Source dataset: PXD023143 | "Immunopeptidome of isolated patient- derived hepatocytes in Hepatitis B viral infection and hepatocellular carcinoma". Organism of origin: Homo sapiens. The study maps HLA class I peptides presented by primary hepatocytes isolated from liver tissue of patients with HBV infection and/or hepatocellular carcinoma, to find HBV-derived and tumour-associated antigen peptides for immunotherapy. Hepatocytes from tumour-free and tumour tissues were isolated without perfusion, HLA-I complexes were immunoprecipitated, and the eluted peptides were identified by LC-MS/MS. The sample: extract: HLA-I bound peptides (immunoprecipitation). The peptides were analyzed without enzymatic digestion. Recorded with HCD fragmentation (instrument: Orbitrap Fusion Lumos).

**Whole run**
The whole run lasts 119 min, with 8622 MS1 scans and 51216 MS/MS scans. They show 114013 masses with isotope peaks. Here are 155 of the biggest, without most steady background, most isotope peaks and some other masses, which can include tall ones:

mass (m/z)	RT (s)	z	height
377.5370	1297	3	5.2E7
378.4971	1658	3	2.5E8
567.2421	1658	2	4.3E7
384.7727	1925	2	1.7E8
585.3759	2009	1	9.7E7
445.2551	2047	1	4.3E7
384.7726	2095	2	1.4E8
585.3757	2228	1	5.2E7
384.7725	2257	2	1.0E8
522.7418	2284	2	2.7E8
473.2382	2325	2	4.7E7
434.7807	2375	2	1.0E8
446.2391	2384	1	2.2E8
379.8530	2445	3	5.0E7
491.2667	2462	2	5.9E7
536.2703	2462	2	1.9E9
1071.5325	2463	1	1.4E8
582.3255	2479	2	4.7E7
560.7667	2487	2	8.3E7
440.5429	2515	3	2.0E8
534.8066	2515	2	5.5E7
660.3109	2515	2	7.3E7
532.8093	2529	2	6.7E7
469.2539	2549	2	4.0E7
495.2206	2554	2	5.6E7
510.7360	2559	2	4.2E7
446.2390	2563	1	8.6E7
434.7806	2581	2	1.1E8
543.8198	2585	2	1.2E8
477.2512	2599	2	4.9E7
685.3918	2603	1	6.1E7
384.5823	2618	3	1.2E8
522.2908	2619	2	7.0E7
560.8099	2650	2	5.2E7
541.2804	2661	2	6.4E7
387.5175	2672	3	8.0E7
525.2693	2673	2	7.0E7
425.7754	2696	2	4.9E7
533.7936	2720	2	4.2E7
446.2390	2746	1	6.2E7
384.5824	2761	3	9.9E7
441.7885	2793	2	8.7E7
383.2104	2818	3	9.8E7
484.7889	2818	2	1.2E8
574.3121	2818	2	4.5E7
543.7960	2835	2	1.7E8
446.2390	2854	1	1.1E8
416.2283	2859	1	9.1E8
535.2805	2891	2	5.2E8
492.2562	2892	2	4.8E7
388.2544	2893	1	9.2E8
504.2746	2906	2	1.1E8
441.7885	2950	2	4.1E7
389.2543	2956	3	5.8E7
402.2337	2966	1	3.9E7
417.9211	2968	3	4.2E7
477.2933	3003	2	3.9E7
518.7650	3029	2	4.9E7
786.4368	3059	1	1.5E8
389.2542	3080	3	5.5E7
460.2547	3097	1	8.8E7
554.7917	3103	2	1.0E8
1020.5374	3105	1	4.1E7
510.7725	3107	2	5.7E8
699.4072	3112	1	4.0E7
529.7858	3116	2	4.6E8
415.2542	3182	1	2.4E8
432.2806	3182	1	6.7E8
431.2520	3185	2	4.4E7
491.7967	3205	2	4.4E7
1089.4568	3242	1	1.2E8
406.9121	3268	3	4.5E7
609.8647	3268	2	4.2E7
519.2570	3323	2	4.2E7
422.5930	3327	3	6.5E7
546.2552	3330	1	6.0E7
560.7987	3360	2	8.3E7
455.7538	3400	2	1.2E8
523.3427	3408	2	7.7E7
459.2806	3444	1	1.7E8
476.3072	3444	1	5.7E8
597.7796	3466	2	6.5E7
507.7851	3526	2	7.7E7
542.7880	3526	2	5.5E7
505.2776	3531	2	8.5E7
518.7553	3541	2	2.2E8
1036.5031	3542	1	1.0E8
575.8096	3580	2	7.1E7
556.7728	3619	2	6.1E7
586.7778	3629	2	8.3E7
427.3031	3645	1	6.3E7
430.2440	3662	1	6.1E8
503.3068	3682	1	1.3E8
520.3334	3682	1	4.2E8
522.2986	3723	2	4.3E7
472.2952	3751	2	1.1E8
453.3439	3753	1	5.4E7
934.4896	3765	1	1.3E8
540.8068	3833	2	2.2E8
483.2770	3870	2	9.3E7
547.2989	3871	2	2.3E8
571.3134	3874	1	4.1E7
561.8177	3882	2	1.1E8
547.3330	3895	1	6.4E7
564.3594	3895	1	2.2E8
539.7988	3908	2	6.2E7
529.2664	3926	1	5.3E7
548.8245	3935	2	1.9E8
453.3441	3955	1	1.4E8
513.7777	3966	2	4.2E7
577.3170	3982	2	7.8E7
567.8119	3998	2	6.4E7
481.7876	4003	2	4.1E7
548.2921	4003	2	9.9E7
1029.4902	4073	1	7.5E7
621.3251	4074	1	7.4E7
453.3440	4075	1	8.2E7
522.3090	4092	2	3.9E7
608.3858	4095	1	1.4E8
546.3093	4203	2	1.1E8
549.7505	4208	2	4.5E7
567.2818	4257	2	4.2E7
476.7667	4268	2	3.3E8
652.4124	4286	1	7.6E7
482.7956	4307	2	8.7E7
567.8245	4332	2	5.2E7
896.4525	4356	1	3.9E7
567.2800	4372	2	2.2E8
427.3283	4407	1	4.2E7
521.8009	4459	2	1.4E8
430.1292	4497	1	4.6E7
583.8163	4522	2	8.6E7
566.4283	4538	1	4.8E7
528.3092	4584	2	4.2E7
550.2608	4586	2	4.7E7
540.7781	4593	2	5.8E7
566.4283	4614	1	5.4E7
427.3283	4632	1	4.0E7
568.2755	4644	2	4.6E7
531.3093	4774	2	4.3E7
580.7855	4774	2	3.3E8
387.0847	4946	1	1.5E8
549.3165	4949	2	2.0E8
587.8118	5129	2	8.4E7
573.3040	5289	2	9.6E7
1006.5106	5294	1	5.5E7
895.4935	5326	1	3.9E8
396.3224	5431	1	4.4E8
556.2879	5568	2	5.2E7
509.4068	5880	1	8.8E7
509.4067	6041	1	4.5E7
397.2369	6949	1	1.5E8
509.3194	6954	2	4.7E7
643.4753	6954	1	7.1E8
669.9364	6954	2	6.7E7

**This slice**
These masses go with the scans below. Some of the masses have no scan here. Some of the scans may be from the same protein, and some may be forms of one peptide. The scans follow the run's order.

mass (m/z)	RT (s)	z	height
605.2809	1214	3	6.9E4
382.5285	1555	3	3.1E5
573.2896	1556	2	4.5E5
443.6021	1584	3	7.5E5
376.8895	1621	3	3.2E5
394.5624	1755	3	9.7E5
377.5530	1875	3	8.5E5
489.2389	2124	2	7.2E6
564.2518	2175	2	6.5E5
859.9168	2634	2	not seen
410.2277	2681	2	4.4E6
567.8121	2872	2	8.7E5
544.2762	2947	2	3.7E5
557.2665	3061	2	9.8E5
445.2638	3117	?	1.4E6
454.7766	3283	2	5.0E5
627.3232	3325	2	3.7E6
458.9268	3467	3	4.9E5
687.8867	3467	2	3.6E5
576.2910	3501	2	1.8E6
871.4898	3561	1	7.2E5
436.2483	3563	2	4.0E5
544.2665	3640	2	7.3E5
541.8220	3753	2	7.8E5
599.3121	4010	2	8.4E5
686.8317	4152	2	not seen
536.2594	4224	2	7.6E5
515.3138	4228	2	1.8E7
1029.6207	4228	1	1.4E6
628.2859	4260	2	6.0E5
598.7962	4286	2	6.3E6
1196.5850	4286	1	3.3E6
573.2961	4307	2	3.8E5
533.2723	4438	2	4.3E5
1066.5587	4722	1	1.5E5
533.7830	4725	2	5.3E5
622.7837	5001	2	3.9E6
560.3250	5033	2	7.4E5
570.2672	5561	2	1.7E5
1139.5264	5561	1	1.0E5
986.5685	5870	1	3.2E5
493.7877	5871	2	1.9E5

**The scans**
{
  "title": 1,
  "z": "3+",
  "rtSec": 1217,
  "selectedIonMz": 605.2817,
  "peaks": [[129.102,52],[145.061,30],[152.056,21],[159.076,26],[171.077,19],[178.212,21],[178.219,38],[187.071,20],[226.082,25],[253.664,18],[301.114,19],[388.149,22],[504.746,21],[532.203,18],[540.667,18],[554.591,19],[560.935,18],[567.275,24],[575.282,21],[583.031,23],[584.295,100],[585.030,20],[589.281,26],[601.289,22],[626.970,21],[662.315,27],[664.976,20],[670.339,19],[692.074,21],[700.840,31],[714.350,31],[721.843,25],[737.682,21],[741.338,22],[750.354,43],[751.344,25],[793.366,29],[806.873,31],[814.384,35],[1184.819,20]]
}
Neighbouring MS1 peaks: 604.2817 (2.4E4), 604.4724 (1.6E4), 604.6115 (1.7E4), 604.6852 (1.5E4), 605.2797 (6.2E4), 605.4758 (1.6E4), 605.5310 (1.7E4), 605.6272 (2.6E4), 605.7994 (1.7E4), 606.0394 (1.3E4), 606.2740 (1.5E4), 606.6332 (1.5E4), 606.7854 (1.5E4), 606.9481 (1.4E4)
Candidate sequences: no confident match

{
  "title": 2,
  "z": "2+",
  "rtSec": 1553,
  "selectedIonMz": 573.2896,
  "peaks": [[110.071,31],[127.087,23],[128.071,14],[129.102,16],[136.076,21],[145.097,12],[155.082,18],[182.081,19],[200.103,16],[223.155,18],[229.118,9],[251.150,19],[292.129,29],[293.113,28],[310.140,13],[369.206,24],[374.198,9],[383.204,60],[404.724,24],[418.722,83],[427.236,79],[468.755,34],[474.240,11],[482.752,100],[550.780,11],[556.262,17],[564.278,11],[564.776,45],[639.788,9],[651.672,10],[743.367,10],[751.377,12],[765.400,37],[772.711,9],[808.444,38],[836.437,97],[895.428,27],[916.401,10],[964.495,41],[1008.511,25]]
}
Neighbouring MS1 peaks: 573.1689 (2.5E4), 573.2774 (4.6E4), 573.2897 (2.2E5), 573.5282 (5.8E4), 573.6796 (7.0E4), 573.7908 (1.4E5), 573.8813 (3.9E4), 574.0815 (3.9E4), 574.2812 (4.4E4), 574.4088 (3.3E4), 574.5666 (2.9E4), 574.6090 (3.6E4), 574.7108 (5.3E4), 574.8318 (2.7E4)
Candidate sequences:
1. HLRETQAQY (0.99)
Protein: Neurabin-2 (PPP1R9B, Q96SB3)
Fragment annotation: y1 182.081, y2 310.140, y7 895.428, y8 1008.511, b2 251.150, b6 765.400, b6 2+ 383.204, b7 836.437, b7 2+ 418.722, b8 964.495, b8 2+ 482.752, y2-H2O 292.129, y2-NH3 293.113, b6-H2O 2+ 374.198, b8-NH3 2+ 474.240, a2 223.155, a7 808.444, p-H2O 2+ 564.278, p-NH3 2+ 564.776, internal QA 200.103, H immonium 110.071, Y immonium 136.076

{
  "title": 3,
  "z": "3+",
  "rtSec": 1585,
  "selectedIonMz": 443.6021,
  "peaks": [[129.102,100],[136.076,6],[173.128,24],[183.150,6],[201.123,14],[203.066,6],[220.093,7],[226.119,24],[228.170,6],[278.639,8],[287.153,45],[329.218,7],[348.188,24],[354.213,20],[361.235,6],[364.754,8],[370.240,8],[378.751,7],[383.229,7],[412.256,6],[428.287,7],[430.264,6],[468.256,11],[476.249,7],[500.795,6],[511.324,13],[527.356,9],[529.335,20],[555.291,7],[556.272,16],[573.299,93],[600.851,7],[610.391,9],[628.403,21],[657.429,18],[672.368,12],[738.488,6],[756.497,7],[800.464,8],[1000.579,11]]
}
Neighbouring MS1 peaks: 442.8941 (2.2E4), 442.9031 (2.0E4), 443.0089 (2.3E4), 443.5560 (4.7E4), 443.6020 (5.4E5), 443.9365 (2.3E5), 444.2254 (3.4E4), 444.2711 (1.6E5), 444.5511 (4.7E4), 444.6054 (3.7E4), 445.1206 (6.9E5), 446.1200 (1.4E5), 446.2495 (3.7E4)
Candidate sequences:
1. KTVTVKVPQKNS (0.99)
Protein: Aldehyde dehydrogenase, mitochondrial (ALDH2, P05091)
Fragment annotation: y2 220.093, y3 348.188, y4 476.249, y5 573.299, y5 2+ 287.153, y6 672.368, y7 800.464, y9 1000.579, y9 2+ 500.795, y11 2+ 600.851, b3 329.218, b4 430.264, b5 529.335, b6 657.429, b7 756.497, b7 2+ 378.751, y2-NH3 203.066, y5-H2O 555.291, y5-NH3 556.272, y5-NH3 2+ 278.639, b4-H2O 412.256, b5-H2O 511.324, b7-H2O 738.488, b7-NH3 2+ 370.240, internal TV-CO 173.128, internal TV 201.123, internal PQ 226.119, internal VK 228.170, internal PQK 354.213, internal VTVK 428.287, internal PQKN 468.256

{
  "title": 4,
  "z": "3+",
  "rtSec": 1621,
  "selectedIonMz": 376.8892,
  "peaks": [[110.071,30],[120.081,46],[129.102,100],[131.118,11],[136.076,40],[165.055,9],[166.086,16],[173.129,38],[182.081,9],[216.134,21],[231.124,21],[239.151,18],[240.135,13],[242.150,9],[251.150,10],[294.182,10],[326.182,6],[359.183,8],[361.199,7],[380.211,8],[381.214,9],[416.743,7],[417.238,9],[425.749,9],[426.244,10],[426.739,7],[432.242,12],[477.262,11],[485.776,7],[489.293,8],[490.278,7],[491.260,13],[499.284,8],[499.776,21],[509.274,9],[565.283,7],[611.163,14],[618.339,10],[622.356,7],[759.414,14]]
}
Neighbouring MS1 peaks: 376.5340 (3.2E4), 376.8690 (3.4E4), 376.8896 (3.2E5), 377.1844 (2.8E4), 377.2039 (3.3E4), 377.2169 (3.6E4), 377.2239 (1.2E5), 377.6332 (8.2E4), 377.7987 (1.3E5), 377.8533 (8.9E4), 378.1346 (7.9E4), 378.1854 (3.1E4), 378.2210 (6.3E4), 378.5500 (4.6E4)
Candidate sequences:
1. IQKHLQSKF (0.99)
Protein: A-kinase anchor protein 8 (AKAP8, O43823)
Fragment annotation: y1 166.086, y2 294.182, y3 381.214, y4 509.274, y5 622.356, y6 759.414, y6 2+ 380.211, b2 242.150, y4-H2O 491.260, y8-H2O 2+ 499.284, y8-NH3 2+ 499.776, b4-H2O 489.293, b4-NH3 490.278, H immonium 110.071, F immonium 120.081

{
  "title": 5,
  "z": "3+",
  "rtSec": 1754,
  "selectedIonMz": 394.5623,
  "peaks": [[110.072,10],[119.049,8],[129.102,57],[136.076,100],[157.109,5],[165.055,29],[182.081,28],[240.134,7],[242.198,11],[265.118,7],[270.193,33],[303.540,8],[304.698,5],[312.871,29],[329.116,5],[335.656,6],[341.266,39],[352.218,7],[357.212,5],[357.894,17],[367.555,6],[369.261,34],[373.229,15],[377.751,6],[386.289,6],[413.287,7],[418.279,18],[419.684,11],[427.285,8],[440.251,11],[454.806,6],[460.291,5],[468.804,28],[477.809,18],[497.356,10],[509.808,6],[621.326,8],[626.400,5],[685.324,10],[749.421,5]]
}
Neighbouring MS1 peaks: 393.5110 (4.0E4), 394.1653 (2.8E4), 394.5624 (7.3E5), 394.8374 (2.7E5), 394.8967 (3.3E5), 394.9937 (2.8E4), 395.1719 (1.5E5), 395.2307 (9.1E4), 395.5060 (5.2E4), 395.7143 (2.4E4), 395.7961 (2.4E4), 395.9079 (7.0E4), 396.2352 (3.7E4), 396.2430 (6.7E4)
Candidate sequences:
1. RLVKEKVM(+15.99)Y (0.99)
Protein: Tubulin-specific chaperone A (TBCA, O75347)
Fragment annotation: y1 182.081, y2 329.116, y5 685.324, b2 270.193, b3 369.261, b4 497.356, b5 626.400, b6 2+ 377.751, b7 2+ 427.285, y2-CH4SO 265.118, y5-CH4SO 621.326, y6-CH4SO 749.421, b5-H2O 2+ 304.698, b7-H2O 2+ 418.279, a2 242.198, a3 341.266, p-CH4SO 3+ 373.229, internal VKE 357.212, Y immonium 136.076

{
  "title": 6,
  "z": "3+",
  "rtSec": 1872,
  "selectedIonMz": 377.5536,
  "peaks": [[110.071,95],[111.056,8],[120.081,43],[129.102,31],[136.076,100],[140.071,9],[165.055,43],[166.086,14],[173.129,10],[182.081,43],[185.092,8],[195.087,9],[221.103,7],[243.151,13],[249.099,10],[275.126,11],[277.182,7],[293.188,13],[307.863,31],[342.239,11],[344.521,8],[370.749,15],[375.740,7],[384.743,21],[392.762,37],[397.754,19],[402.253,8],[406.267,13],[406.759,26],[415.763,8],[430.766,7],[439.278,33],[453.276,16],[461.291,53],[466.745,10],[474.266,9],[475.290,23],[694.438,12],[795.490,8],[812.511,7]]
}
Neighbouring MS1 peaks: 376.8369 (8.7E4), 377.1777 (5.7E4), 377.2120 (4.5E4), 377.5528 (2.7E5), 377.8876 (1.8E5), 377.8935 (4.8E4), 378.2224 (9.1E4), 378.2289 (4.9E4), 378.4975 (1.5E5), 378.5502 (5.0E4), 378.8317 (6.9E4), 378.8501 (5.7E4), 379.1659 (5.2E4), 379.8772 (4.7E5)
Candidate sequences:
1. TARRLLTHY (0.90)
Protein: Vacuolar protein sorting-associated protein 51 homolog (VPS51, Q9UID3)
Fragment annotation: y1 182.081, b4 2+ 243.151, b7 812.511, b7 2+ 406.759, b8 2+ 475.290, b6-NH3 694.438, b7-NH3 795.490, b7-H2O 2+ 397.754, H immonium 110.071, Y immonium 136.076

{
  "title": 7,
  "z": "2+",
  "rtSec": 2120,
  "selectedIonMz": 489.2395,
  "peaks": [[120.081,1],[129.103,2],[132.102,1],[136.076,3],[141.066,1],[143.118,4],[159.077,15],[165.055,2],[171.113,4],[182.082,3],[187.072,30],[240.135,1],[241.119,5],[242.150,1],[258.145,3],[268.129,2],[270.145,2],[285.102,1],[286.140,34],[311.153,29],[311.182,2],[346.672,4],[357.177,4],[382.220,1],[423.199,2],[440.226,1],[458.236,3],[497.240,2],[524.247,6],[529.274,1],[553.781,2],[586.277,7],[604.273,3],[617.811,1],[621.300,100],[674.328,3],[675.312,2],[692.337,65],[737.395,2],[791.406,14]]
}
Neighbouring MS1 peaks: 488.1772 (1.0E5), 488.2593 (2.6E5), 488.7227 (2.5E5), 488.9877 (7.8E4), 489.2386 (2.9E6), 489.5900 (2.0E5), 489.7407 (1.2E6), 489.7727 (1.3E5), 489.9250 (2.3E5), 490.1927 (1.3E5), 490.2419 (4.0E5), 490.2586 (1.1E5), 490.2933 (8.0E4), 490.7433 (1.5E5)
Candidate sequences:
1. DAVAPGREY (0.99)
Protein: Coagulation factor V (F5, P12259)
Fragment annotation: y1 182.082, y4 524.247, y5 621.300, y5 2+ 311.153, y6 692.337, y6 2+ 346.672, y7 791.406, b2 187.072, b3 286.140, b4 357.177, y5-NH3 604.273, y6-H2O 674.328, y6-NH3 675.312, b3-H2O 268.129, a2 159.077, a3 258.145, internal AV-CO 143.118, internal AV 171.113, internal AVA 242.150, internal PGR 311.182, internal APGR 382.220, internal PGRE 440.226, Y immonium 136.076

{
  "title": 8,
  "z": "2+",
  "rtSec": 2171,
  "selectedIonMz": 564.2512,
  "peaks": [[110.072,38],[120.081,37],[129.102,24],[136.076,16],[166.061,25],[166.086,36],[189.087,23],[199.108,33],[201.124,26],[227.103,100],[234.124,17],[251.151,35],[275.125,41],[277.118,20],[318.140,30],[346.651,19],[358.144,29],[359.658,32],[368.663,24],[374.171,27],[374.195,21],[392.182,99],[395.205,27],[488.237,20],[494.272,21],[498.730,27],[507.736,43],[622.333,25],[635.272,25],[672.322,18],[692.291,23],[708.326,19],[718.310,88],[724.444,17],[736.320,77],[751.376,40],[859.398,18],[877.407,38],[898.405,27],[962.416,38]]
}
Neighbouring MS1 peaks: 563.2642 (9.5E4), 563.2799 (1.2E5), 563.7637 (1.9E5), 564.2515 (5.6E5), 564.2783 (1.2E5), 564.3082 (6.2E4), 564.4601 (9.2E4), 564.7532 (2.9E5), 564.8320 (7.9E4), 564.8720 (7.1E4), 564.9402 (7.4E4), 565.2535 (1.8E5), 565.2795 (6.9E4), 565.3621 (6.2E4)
Candidate sequences:
1. HHVNM(+15.99)TPEF (0.99)
Protein: Interferon-induced helicase C domain-containing protein 1 (IFIH1, Q9BYX4)
Fragment annotation: y1 166.086, y3 392.182, b2 275.125, b3 374.195, b4 488.237, b5 635.272, b5 2+ 318.140, b6 736.320, b6 2+ 368.663, b8 962.416, y2-H2O 277.118, y3-H2O 374.171, b6-CH4SO 672.322, b6-H2O 718.310, b6-H2O 2+ 359.658, a6 708.326, internal TP 199.108, internal PE 227.103, H immonium 110.072, F immonium 120.081
Likely co-fragmented peptide: EVM(+15.99)EQVRGY (2+), giving y3 395.205, y4 494.272, y5 622.333, y6 751.376, y7 898.405

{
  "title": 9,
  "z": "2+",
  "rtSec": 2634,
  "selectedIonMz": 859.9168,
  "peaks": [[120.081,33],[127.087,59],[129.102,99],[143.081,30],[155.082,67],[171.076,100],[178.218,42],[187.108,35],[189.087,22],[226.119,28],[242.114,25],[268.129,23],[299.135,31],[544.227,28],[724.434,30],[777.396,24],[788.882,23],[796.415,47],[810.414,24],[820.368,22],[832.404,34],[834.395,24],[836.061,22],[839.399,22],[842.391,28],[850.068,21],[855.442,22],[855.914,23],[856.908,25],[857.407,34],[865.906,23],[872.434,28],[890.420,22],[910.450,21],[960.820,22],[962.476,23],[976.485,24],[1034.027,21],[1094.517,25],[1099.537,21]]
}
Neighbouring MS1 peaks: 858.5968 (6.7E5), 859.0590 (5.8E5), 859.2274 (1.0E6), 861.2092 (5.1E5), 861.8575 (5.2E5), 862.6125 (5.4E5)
Candidate sequences: unidentified

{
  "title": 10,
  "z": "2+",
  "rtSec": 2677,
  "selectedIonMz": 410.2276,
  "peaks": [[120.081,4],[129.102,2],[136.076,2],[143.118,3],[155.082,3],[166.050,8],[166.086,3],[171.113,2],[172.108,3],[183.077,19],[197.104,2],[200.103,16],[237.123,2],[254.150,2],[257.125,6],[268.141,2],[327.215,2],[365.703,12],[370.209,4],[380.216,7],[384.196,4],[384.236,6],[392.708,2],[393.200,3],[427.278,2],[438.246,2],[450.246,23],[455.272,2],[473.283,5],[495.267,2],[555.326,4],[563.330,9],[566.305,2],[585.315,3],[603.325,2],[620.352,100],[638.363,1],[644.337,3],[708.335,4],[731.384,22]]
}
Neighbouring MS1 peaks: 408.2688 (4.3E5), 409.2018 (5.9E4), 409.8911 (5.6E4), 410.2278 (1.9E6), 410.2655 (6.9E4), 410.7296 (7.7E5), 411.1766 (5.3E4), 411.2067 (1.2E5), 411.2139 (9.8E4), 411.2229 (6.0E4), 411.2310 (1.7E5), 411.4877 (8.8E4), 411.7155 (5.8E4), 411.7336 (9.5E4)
Candidate sequences:
1. AQGIGRAF (0.99)
Protein: 15-hydroxyprostaglandin dehydrogenase [NAD(+)] (HPGD, P15428)
Fragment annotation: y1 166.086, y2 237.123, y4 450.246, y5 563.330, y6 620.352, b2 200.103, b3 257.125, b4 370.209, y6-NH3 603.325, y7-NH3 731.384, b2-NH3 183.077, b6-NH3 566.305, a2 172.108, internal GI-CO 143.118, internal GI 171.113, internal IGR 327.215, internal GIGR 384.236, F immonium 120.081

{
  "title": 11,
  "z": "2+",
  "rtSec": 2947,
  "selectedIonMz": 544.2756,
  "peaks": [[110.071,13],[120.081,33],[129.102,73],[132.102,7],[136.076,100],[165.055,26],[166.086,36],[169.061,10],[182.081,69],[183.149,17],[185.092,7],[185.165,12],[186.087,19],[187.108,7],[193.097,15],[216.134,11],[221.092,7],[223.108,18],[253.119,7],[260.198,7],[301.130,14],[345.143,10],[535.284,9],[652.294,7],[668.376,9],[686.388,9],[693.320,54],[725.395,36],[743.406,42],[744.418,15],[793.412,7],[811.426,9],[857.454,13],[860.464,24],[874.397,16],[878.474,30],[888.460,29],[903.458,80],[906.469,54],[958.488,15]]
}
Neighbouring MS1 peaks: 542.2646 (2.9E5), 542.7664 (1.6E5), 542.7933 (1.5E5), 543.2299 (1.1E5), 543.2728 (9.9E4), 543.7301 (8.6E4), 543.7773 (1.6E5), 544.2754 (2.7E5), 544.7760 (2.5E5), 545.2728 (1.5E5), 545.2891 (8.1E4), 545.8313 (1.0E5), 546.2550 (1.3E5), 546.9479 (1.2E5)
Candidate sequences:
1. ETIRSVGYY (0.99)
Protein: Teneurin-4 (TENM4, Q6N022)
Fragment annotation: y1 182.081, y2 345.143, y7 857.454, b6 686.388, b7 743.406, b8 906.469, b6-H2O 668.376, b7-H2O 725.395, b8-H2O 888.460, a8 878.474, Y immonium 136.076

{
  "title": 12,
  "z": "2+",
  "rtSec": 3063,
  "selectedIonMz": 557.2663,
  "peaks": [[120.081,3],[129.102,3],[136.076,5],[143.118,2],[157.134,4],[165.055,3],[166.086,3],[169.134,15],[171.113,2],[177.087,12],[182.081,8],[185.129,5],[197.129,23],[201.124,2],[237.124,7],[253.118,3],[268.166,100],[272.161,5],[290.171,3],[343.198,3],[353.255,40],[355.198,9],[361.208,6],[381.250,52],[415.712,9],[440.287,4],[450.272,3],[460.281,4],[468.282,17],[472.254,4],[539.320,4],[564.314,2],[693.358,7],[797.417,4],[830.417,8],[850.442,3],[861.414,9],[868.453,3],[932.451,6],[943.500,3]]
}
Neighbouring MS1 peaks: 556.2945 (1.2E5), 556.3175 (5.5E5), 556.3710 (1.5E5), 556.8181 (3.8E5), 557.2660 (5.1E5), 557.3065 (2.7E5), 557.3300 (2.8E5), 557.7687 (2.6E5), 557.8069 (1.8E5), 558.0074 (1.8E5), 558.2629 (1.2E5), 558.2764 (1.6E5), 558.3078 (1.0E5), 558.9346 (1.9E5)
Candidate sequences:
1. DTIRM(+15.99)IDAY (0.65)
Protein: Interferon-induced helicase C domain-containing protein 1 (IFIH1, Q9BYX4), if the peptide is right
Fragment annotation: y1 182.081, y2 253.118, b7 861.414, b8 932.451, b7-CH4SO 797.417, b8-CH4SO 868.453, Y immonium 136.076

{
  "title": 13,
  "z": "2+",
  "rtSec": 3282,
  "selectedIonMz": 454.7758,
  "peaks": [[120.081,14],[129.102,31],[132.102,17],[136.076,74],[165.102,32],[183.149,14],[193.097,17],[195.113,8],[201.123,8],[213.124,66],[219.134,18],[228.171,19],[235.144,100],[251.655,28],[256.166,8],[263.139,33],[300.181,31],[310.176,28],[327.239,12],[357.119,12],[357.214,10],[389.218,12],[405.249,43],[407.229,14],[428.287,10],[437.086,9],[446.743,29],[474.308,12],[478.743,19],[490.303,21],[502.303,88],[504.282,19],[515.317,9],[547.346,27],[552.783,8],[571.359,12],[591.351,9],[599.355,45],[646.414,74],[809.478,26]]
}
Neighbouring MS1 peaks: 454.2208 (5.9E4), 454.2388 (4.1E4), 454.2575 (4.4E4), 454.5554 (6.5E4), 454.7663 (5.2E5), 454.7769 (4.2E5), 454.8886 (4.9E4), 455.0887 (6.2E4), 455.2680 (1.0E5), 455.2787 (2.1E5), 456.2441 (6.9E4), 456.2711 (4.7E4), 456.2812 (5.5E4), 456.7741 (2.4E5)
Candidate sequences:
1. VYVKVTSI (0.99)
Protein: Haptoglobin-related protein (HPR, P00739) (or a close relative)
Fragment annotation: y1 132.102, y2 219.134, y5 547.346, y6 646.414, y7 809.478, b2 263.139, b4 490.303, y2-H2O 201.123, b5-H2O 571.359, a2 235.144, internal VK 228.171, internal VKV 327.239, internal VKVT 428.287, Y immonium 136.076

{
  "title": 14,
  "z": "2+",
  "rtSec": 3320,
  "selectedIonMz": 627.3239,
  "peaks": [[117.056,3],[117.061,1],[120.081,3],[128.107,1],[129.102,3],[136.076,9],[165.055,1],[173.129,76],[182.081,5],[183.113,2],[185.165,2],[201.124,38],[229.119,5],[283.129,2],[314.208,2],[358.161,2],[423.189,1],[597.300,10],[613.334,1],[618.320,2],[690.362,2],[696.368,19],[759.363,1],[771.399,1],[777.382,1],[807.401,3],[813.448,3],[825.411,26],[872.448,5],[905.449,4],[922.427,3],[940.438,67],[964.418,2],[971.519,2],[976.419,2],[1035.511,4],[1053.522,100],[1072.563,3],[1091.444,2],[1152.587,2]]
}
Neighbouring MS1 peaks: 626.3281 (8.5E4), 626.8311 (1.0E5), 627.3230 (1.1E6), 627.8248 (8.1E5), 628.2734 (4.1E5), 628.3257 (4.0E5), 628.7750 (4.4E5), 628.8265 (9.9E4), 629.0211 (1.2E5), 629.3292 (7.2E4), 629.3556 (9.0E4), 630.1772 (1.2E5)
Candidate sequences:
1. TVIDEVRTGTY (0.99)
Protein: Tubulin alpha-1B chain (TUBA1B, P68363) (or a close relative)
Fragment annotation: y1 182.081, y2 283.129, y5 597.300, y6 696.368, y7 825.411, y8 940.438, y9 1053.522, y10 1152.587, b2 201.124, b3 314.208, b7 813.448, b9 971.519, b10 1072.563, y4-H2O 423.189, y7-H2O 807.401, y8-H2O 922.427, y9-H2O 1035.511, b2-H2O 183.113, a2 173.129, p-H2O 2+ 618.320, internal ID 229.119, internal IDE 358.161, Y immonium 136.076

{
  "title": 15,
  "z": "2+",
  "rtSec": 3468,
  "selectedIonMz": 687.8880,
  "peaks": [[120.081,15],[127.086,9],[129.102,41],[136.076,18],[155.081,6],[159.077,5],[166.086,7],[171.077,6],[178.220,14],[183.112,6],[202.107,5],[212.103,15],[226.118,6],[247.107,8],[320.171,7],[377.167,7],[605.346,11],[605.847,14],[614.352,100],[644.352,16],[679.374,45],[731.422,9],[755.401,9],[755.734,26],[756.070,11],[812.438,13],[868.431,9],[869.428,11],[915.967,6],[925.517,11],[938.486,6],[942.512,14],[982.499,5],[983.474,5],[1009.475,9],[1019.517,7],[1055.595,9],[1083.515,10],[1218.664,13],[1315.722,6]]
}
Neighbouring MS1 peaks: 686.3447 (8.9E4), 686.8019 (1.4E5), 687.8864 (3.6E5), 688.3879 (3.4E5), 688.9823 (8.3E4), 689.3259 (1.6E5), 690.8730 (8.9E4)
Candidate sequences:
1. RYLPNPALQRF (0.99)
Protein: Cytochrome P450 1A2 (CYP1A2, P05177)
Fragment annotation: y1 166.086, y6 731.422, y8 942.512, y9 1055.595, y10 1218.664, b2 320.171, b5 644.352, b7 812.438, b8 925.517, b10 2+ 605.346, p-NH3 2+ 679.374, F immonium 120.081, Y immonium 136.076, b10 2+ isotope 605.847

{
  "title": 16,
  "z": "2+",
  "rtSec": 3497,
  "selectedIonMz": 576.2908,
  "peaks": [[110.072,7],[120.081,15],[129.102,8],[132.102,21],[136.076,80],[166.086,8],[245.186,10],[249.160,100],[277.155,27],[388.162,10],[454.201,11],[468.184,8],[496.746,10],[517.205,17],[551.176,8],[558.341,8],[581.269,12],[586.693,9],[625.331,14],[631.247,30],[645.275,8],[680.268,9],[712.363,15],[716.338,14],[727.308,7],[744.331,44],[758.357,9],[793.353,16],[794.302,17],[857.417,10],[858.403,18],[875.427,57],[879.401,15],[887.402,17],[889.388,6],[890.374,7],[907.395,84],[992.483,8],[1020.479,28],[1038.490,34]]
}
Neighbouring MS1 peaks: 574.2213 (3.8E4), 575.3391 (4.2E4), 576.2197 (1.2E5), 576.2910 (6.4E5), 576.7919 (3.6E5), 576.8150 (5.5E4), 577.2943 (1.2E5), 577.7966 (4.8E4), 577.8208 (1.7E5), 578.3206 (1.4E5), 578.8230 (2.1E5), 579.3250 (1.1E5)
Candidate sequences:
1. IYYSHENLI (0.99)
Protein: Coagulation factor V (F5, P12259)
Fragment annotation: y1 132.102, y2 245.186, y5 625.331, y6 712.363, y7 875.427, y8 1038.490, b2 277.155, b6 793.353, b7 907.395, b7 2+ 454.201, b8 1020.479, y7-H2O 857.417, y7-NH3 858.403, b7-H2O 889.388, b7-NH3 890.374, a2 249.160, a7 879.401, a8 992.483, internal YSH 388.162, internal SHEN 468.184, internal YSHE 517.205, H immonium 110.072, Y immonium 136.076

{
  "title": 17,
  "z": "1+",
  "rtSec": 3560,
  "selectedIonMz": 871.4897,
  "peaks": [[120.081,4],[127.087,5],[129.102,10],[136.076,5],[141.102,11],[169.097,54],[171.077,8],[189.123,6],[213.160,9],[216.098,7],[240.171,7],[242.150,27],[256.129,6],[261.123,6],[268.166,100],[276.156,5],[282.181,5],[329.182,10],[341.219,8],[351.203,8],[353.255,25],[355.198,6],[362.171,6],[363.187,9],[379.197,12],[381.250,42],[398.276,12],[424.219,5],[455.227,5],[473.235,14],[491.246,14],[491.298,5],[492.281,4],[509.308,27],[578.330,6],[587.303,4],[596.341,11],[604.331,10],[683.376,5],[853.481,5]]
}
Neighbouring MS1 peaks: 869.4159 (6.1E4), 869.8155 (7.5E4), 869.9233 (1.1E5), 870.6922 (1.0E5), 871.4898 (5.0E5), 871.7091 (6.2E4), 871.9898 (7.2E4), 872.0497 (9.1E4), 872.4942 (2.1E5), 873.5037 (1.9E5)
Candidate sequences:
1. PAVLQSSGL (0.99)
Protein: Immunoglobulin gamma-1 heavy chain (P0DOX5) (or a close relative)
Fragment annotation: y2 189.123, y3 276.156, y4 363.187, y5 491.246, y6 604.331, b2 169.097, b3 268.166, b4 381.250, b5 509.308, b6 596.341, b7 683.376, y5-H2O 473.235, y6-NH3 587.303, b5-H2O 491.298, b5-NH3 492.281, b6-H2O 578.330, a2 141.102, a3 240.171, a4 353.255, p-H2O 853.481, internal VL 213.160, internal QS 216.098, internal LQ 242.150, internal LQS 329.182, internal VLQ 341.219

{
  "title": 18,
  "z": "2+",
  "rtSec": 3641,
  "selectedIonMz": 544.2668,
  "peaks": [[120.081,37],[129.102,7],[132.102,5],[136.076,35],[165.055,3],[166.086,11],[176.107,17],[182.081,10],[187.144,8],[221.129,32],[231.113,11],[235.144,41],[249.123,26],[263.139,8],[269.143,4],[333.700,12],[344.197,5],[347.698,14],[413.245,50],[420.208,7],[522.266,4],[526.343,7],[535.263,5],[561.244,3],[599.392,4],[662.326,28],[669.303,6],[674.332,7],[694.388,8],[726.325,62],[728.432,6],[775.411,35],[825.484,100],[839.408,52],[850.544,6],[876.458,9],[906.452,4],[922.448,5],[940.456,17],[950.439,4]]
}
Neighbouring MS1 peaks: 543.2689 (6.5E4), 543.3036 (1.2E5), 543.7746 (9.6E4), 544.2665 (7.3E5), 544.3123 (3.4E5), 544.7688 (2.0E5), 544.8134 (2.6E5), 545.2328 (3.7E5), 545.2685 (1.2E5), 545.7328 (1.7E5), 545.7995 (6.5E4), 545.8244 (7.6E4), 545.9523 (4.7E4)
Candidate sequences:
1. FTIGM(+15.99)REAF (0.99)
Protein: Kelch-like protein 36 (KLHL36, Q8N4N3)
Fragment annotation: y1 166.086, y4 522.266, y5 669.303, y6 726.325, y7 839.408, y7 2+ 420.208, y8 940.456, b2 249.123, b8 922.448, y6-CH4SO 662.326, y7-CH4SO 775.411, y8-CH4SO 876.458, b2-H2O 231.113, b3-H2O 344.197, a2 221.129, p-H2O 2+ 535.263, F immonium 120.081

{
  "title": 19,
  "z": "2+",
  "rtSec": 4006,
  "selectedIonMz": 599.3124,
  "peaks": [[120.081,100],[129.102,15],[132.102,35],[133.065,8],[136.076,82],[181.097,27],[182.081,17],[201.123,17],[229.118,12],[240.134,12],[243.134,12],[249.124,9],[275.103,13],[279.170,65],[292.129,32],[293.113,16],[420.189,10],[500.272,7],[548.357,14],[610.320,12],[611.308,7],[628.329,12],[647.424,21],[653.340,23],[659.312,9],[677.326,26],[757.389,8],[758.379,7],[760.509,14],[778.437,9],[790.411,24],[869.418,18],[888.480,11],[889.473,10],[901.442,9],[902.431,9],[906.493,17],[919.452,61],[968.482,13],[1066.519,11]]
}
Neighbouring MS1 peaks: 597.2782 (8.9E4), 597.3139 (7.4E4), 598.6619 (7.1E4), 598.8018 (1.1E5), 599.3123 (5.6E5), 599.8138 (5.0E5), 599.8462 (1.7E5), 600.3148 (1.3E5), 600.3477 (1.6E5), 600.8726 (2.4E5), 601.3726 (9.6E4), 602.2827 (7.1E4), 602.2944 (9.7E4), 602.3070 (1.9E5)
Candidate sequences:
1. YQQKEIEFL (0.99)
Protein: Neurabin-2 (PPP1R9B, Q96SB3)
Fragment annotation: y1 132.102, y2 279.170, y6 778.437, y7 906.493, b2 292.129, b3 420.189, b5 677.326, b6 790.411, b7 919.452, b8 1066.519, y7-H2O 888.480, y7-NH3 889.473, b2-NH3 275.103, b5-H2O 659.312, b7-H2O 901.442, b7-NH3 902.431, internal EI 243.134, internal KEIE 500.272, F immonium 120.081, Y immonium 136.076

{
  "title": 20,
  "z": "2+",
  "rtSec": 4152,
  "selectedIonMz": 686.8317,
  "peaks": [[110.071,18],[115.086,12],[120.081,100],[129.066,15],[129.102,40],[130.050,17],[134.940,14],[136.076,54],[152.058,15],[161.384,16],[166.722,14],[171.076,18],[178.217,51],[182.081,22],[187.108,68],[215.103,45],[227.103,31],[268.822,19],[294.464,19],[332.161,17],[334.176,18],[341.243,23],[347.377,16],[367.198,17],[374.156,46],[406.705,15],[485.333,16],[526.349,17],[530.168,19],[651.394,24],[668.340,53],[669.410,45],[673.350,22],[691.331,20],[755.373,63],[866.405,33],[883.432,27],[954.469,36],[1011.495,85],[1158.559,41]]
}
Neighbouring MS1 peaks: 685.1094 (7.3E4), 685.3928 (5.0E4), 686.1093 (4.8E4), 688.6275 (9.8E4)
Candidate sequences:
1. DVFGAQSPFGGYK (0.99)
Protein: Aldehyde dehydrogenase, mitochondrial (ALDH2, P05091)
Fragment annotation: y3 367.198, y6 668.340, y7 755.373, y8 883.432, y9 954.469, y10 1011.495, y11 1158.559, b2 215.103, y1-H2O 129.102, y8-NH3 866.405, a2 187.108, a3 334.176, internal GA 129.066, internal SPF 332.161, F immonium 120.081, Y immonium 136.076

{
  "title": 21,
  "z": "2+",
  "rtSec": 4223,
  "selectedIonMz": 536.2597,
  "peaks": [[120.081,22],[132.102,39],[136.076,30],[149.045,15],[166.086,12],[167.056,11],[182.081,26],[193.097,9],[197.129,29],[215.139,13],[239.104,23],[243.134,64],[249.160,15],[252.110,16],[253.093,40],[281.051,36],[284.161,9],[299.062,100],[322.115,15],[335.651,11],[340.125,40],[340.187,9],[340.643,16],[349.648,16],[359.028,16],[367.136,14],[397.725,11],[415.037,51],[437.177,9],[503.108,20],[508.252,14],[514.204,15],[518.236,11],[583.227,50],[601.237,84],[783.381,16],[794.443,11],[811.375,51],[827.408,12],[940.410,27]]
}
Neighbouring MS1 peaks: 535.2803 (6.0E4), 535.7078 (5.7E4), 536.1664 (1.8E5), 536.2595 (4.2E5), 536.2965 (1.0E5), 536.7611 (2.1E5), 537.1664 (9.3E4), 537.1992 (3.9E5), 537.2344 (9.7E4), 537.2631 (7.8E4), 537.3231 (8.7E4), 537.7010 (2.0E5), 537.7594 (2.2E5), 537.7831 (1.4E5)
Candidate sequences:
1. NHDFSPLEI (0.99)
Protein: ER lumen protein-retaining receptor 2 (KDELR2, P33947)
Fragment annotation: y1 132.102, b2 252.110, b3 367.136, b4 514.204, b5 601.237, b6 2+ 349.648, b7 811.375, b8 940.410, y2-H2O 243.134, b5-H2O 583.227, b6-H2O 2+ 340.643, a7 783.381, internal HD 253.093, internal PLE 340.187, F immonium 120.081

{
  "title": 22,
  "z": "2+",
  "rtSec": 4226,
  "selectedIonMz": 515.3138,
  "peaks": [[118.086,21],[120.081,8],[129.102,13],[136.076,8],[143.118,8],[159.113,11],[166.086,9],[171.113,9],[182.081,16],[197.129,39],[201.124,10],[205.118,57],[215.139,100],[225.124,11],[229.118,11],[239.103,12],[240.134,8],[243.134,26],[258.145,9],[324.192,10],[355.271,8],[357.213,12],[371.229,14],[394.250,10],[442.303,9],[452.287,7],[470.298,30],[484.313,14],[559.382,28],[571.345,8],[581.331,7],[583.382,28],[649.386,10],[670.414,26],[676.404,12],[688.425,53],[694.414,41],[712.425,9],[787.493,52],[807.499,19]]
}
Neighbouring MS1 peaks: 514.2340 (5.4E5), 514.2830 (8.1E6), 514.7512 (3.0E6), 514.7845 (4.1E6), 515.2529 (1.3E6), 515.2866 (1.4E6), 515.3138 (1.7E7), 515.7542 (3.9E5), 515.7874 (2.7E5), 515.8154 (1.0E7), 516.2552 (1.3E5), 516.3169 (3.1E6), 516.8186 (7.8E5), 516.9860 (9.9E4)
Candidate sequences:
1. EIVEKILSV (0.99)
Protein: Plastin-1 (PLS1, Q14651)
Fragment annotation: y1 118.086, y2 205.118, y5 559.382, y6 688.425, y7 787.493, y7 2+ 394.250, b2 243.134, b6 712.425, y6-H2O 670.414, b2-H2O 225.124, b3-H2O 324.192, b5-H2O 581.331, b6-H2O 694.414, b7-H2O 807.499, a2 215.139, internal LS 201.124, internal VE 229.118, internal EK-H2O 240.134, internal EK 258.145, internal KIL 355.271, internal VEK 357.213, internal EKI 371.229, internal KILS 442.303, internal IVEK 470.298, internal EKIL 484.313

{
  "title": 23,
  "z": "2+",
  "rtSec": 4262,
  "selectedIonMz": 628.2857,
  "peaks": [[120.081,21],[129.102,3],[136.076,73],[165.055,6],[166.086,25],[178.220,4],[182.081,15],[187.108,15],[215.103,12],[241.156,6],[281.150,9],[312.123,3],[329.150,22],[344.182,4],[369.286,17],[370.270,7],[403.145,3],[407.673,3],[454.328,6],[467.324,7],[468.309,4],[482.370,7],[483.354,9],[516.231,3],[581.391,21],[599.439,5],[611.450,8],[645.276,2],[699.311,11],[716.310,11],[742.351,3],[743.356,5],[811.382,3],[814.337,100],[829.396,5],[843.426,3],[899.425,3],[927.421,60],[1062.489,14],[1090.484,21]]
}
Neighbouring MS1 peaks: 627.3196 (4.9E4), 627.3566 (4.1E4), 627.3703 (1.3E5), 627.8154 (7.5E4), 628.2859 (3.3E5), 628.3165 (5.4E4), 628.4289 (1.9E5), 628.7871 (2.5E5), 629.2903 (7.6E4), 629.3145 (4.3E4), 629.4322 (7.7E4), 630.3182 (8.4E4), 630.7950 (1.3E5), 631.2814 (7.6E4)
Candidate sequences:
1. TRYYDDIYF (0.98)
Protein: E2F-associated phosphoprotein (EAPP, Q56P03)
Fragment annotation: y1 166.086, y2 329.150, b5 699.311, b6 814.337, b6 2+ 407.673, b7 927.421, b8 1090.484, a7 899.425, a8 1062.489, F immonium 120.081, Y immonium 136.076

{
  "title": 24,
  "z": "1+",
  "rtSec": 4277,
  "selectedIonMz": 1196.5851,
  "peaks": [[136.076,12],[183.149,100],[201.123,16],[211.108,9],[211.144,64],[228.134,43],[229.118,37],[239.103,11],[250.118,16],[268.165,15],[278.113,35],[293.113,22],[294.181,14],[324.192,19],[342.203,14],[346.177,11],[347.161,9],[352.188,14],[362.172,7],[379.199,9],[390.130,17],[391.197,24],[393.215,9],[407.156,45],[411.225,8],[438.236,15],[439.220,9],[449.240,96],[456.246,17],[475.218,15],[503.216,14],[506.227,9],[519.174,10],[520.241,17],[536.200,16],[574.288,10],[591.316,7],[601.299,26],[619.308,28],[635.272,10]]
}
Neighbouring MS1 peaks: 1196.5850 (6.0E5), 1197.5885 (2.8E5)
Candidate sequences:
1. EVINYEPIGY (0.99)
Protein: Myosin light chain kinase, smooth muscle (MYLK, Q15746)
Fragment annotation: y2 239.103, y3 352.188, y4 449.240, b2 229.118, b3 342.203, b4 456.246, b5 619.308, b5-H2O 601.299, a2 201.123, a5 591.316, internal PIG 268.165, internal INY 391.197, internal NYE 407.156, internal INYE 520.241, Y immonium 136.076

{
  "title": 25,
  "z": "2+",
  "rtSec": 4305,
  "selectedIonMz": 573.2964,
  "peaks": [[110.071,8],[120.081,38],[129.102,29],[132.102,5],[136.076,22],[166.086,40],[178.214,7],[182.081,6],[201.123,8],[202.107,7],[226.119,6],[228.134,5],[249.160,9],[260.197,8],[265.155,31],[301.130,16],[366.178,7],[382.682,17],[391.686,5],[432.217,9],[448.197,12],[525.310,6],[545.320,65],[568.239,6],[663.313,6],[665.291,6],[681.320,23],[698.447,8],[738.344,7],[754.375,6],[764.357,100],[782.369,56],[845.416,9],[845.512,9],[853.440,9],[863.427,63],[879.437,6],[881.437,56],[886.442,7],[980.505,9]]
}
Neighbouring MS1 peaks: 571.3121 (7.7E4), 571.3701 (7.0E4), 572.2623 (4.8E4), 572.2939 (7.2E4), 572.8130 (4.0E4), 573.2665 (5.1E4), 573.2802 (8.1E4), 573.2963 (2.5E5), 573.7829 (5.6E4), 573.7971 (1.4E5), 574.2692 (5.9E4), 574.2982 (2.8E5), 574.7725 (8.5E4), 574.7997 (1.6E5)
Candidate sequences:
1. VHEDSLTVVF (0.99)
Protein: RNA-binding protein FXR1 (FXR1, P51114)
Fragment annotation: y1 166.086, y2 265.155, b3 366.178, b5 568.239, b6 681.320, b7 782.369, b7 2+ 391.686, b8 881.437, b9 980.505, b6-H2O 663.313, b7-H2O 764.357, b7-H2O 2+ 382.682, b8-H2O 863.427, b8-H2O 2+ 432.217, a7 754.375, a8 853.440, internal SL 201.123, H immonium 110.071, F immonium 120.081

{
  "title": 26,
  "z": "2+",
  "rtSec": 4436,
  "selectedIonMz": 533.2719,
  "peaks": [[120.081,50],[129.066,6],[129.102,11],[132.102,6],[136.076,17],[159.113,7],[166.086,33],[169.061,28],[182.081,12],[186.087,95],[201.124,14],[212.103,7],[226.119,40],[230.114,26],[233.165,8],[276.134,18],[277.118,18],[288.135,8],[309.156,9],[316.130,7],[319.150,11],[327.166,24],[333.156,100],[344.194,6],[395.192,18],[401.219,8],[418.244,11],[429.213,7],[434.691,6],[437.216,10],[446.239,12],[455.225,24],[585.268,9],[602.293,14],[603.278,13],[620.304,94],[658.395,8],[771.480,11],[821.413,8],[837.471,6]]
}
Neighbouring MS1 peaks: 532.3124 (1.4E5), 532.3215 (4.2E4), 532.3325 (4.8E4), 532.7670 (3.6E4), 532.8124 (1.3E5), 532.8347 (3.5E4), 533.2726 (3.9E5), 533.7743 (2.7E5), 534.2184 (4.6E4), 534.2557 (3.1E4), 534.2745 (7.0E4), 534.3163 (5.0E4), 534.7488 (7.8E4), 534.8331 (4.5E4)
Candidate sequences:
1. GQFLPQTQF (0.99)
Protein: Histone acetyltransferase p300 (EP300, Q09472)
Fragment annotation: y1 166.086, y3 395.192, y5 620.304, b2 186.087, b3 333.156, b4 446.239, y2-H2O 276.134, y2-NH3 277.118, y5-H2O 602.293, y5-NH3 603.278, b2-NH3 169.061, b3-NH3 316.130, b4-NH3 429.213, a4 418.244, internal QT-H2O 212.103, internal PQ 226.119, internal QT 230.114, internal PQT-H2O 309.156, internal PQT 327.166, internal PQTQ 455.225, F immonium 120.081

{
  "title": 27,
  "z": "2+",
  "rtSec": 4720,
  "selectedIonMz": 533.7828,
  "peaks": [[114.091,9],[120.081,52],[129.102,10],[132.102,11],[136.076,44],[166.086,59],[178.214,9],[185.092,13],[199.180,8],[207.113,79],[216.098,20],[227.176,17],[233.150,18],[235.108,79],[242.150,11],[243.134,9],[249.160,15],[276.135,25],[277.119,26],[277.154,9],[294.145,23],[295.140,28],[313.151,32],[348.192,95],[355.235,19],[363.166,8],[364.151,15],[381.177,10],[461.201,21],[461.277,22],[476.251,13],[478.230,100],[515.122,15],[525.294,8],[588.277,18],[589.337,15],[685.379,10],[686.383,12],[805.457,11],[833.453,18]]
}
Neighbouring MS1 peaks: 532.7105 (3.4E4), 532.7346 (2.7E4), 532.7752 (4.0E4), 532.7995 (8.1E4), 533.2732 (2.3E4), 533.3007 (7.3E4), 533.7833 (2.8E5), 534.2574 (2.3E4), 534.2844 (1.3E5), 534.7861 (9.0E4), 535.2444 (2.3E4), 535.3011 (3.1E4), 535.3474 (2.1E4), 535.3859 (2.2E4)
Candidate sequences:
1. AYLLQPSQF (0.99)
Protein: Complement component C8 beta chain (C8B, P07358)
Fragment annotation: y1 166.086, y2 294.145, y3 381.177, y4 478.230, b2 235.108, b3 348.192, b4 461.277, b5 589.337, b6 686.383, y2-H2O 276.135, y2-NH3 277.119, y3-H2O 363.166, y3-NH3 364.151, y4-NH3 461.201, y5-H2O 588.277, a2 207.113, internal PS 185.092, internal LL-CO 199.180, internal SQ 216.098, internal LL 227.176, internal LQ 242.150, internal YL-CO 249.160, internal YL 277.154, internal QPS-H2O 295.140, internal QPS 313.151, internal LLQ 355.235, F immonium 120.081, Y immonium 136.076

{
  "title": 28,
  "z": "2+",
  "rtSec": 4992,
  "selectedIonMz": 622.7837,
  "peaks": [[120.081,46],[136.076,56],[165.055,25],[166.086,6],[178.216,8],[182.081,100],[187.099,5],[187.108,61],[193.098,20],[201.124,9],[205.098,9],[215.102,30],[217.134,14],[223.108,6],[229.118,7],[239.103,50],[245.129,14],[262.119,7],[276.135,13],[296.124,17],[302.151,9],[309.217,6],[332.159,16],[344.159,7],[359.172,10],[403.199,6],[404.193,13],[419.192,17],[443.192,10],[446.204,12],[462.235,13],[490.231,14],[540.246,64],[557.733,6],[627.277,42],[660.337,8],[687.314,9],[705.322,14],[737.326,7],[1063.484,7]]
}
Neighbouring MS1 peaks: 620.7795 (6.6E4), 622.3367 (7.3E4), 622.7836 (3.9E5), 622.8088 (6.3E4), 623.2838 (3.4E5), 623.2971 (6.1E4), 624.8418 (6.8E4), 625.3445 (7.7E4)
Compared with scan 20, this peptide measures about 128.10 Da lighter. Recurring here: that scan's b2. Shifted by that mass: scan 20's y3 to 239.103 (y2 here), y6 to 540.246 (y5 here), y7 to 627.277 (y6 here).
Candidate sequences:
1. DVFGAQSPFGGY (0.99)
Protein: Aldehyde dehydrogenase, mitochondrial (ALDH2, P05091)
Fragment annotation: y1 182.081, y2 239.103, y3 296.124, y4 443.192, y5 540.246, y6 627.277, b2 215.102, b4 419.192, b5 490.231, b7 705.322, b11 1063.484, y7-H2O 737.326, b3-H2O 344.159, b7-H2O 687.314, a2 187.108, a5 462.235, internal FG 205.098, internal PF-CO 217.134, internal PF 245.129, internal FGG 262.119, internal FGA 276.135, internal PFG 302.151, internal SPF 332.159, internal PFGG 359.172, internal FGAQ 404.193, F immonium 120.081, Y immonium 136.076

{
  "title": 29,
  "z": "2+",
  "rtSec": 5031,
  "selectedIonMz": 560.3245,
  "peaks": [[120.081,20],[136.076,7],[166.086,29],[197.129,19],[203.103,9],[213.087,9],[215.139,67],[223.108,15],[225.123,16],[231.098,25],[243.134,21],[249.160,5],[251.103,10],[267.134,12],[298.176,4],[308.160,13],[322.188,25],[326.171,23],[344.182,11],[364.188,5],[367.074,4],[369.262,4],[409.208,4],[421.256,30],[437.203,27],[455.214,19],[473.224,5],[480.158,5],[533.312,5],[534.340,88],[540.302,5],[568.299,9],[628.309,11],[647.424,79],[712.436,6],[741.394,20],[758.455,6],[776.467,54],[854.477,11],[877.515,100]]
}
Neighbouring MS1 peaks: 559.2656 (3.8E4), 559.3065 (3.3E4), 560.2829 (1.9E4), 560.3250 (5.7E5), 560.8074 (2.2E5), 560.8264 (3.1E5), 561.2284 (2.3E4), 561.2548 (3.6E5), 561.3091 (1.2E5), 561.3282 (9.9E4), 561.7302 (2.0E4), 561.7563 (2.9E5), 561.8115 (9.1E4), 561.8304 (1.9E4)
Candidate sequences:
1. ELTEILVRF (0.99)
Protein: Programmed cell death 6-interacting protein (PDCD6IP, Q8WUM4)
Fragment annotation: y1 166.086, y2 322.188, y3 421.256, y4 534.340, y5 647.424, y6 776.467, y7 877.515, b2 243.134, b3 344.182, b4 473.224, y6-H2O 758.455, b2-H2O 225.123, b3-H2O 326.171, b4-H2O 455.214, b5-H2O 568.299, a2 215.139, internal TE-CO 203.103, internal TE-H2O 213.087, internal TE 231.098, internal LVR 369.262, F immonium 120.081

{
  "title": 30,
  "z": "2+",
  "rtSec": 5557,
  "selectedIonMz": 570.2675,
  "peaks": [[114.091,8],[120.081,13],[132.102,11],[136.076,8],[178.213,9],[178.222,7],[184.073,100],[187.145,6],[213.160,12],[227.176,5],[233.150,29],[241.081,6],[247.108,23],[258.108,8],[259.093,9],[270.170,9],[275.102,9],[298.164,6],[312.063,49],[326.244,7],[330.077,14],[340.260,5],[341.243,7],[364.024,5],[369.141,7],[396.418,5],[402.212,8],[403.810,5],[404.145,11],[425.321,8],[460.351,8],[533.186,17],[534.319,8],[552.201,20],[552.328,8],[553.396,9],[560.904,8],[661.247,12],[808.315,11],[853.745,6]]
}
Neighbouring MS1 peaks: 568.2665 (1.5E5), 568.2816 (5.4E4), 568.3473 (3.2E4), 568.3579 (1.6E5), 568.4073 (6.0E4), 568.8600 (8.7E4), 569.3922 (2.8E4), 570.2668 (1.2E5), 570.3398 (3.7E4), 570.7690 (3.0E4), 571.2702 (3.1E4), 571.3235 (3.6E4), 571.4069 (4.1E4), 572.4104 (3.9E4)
Candidate sequences:
1. (-17.03)-QYEEQFVTL (0.99)
Protein: Exportin-1 (XPO1, O14980)
Fragment annotation: y1 132.102, y2 233.150, b2 275.102, b3 404.145, b4 533.186, b5 661.247, b6 808.315, y1-H2O 114.091, a2 247.108, F immonium 120.081, Y immonium 136.076

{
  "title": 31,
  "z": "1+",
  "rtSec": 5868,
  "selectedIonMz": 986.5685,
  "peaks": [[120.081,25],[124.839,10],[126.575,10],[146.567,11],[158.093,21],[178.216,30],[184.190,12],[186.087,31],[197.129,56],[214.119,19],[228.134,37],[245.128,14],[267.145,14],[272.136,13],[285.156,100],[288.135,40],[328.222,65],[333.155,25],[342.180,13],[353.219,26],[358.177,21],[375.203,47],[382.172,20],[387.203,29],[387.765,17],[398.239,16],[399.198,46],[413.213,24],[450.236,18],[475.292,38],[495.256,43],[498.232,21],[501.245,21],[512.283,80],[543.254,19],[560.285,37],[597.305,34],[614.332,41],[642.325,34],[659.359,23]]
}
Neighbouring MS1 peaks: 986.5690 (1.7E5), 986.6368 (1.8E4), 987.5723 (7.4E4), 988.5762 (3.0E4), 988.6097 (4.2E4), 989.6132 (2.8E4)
Candidate sequences:
1. NAVNLFPVL (0.99)
Protein: ATP-binding cassette sub-family G member 5 (ABCG5, Q9H222)
Fragment annotation: y3 328.222, y4 475.292, b2 186.087, b3 285.156, b4 399.198, b5 512.283, b4-NH3 382.172, b5-NH3 495.256, b6-NH3 642.325, a2 158.093, internal PV 197.129, internal VN 214.119, internal NL 228.134, internal FP 245.128, internal NLF 375.203, internal AVNL 398.239, F immonium 120.081

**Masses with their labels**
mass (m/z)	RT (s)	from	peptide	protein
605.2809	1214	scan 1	unknown	-
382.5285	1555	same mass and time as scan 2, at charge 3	HLRETQAQY	PPP1R9B
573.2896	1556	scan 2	HLRETQAQY	PPP1R9B
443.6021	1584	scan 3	KTVTVKVPQKNS	ALDH2
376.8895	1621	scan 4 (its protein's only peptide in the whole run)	IQKHLQSKF	AKAP8 (rests on one peptide)
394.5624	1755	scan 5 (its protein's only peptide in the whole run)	RLVKEKVM(+15.99)Y	TBCA (rests on one peptide)
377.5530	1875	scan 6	TARRLLTHY	VPS51
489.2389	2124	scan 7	DAVAPGREY	F5
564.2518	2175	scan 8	HHVNM(+15.99)TPEF	IFIH1
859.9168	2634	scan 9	unknown	-
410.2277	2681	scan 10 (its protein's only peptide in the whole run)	AQGIGRAF	HPGD (rests on one peptide)
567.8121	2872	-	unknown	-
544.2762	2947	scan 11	ETIRSVGYY	TENM4
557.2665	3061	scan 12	DTIRM(+15.99)IDAY (uncertain)	IFIH1, if the peptide is right
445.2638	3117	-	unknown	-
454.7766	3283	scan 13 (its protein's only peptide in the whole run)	VYVKVTSI	HPR (or a close relative) (rests on one peptide)
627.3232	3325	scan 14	TVIDEVRTGTY	TUBA1B (or a close relative)
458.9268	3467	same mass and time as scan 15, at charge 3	RYLPNPALQRF	CYP1A2
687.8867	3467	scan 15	RYLPNPALQRF	CYP1A2
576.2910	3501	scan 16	IYYSHENLI	F5
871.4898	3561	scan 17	PAVLQSSGL	Immunoglobulin gamma-1 heavy chain (P0DOX5) (or a close relative)
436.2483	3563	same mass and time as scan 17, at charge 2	PAVLQSSGL	Immunoglobulin gamma-1 heavy chain (P0DOX5) (or a close relative)
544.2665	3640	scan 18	FTIGM(+15.99)REAF	KLHL36
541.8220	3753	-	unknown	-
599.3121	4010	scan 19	YQQKEIEFL	PPP1R9B
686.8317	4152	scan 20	DVFGAQSPFGGYK	ALDH2
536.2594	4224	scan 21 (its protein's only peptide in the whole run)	NHDFSPLEI	KDELR2 (rests on one peptide)
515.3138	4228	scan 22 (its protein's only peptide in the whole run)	EIVEKILSV	PLS1 (rests on one peptide)
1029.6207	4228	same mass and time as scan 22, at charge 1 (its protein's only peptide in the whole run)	EIVEKILSV	PLS1 (rests on one peptide)
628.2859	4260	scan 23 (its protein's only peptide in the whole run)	TRYYDDIYF	EAPP (rests on one peptide)
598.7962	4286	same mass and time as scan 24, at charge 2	EVINYEPIGY	MYLK
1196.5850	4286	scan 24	EVINYEPIGY	MYLK
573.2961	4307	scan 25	VHEDSLTVVF	FXR1
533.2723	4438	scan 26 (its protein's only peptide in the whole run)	GQFLPQTQF	EP300 (rests on one peptide)
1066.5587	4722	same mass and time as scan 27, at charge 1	AYLLQPSQF	C8B
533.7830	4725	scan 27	AYLLQPSQF	C8B
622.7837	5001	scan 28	DVFGAQSPFGGY	ALDH2
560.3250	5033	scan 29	ELTEILVRF	PDCD6IP
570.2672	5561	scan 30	(-17.03)-QYEEQFVTL	XPO1
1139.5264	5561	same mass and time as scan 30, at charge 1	(-17.03)-QYEEQFVTL	XPO1
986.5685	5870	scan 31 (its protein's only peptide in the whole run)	NAVNLFPVL	ABCG5 (rests on one peptide)
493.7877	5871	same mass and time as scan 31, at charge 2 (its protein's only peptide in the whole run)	NAVNLFPVL	ABCG5 (rests on one peptide)

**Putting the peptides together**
- Scans 2 and 19: 2 peptides of Neurabin-2 (PPP1R9B, Q96SB3). These scans cover residues 740-748 and 765-773 of its 817 residues.
- Scans 3, 20 and 28: 3 peptides of Aldehyde dehydrogenase, mitochondrial (ALDH2, P05091). These scans cover residues 474-486 and 506-517 of its 517 residues.
- Scans 7 and 16: 2 peptides of Coagulation factor V (F5, P12259). These scans cover residues 140-148 and 171-179 of its 2224 residues.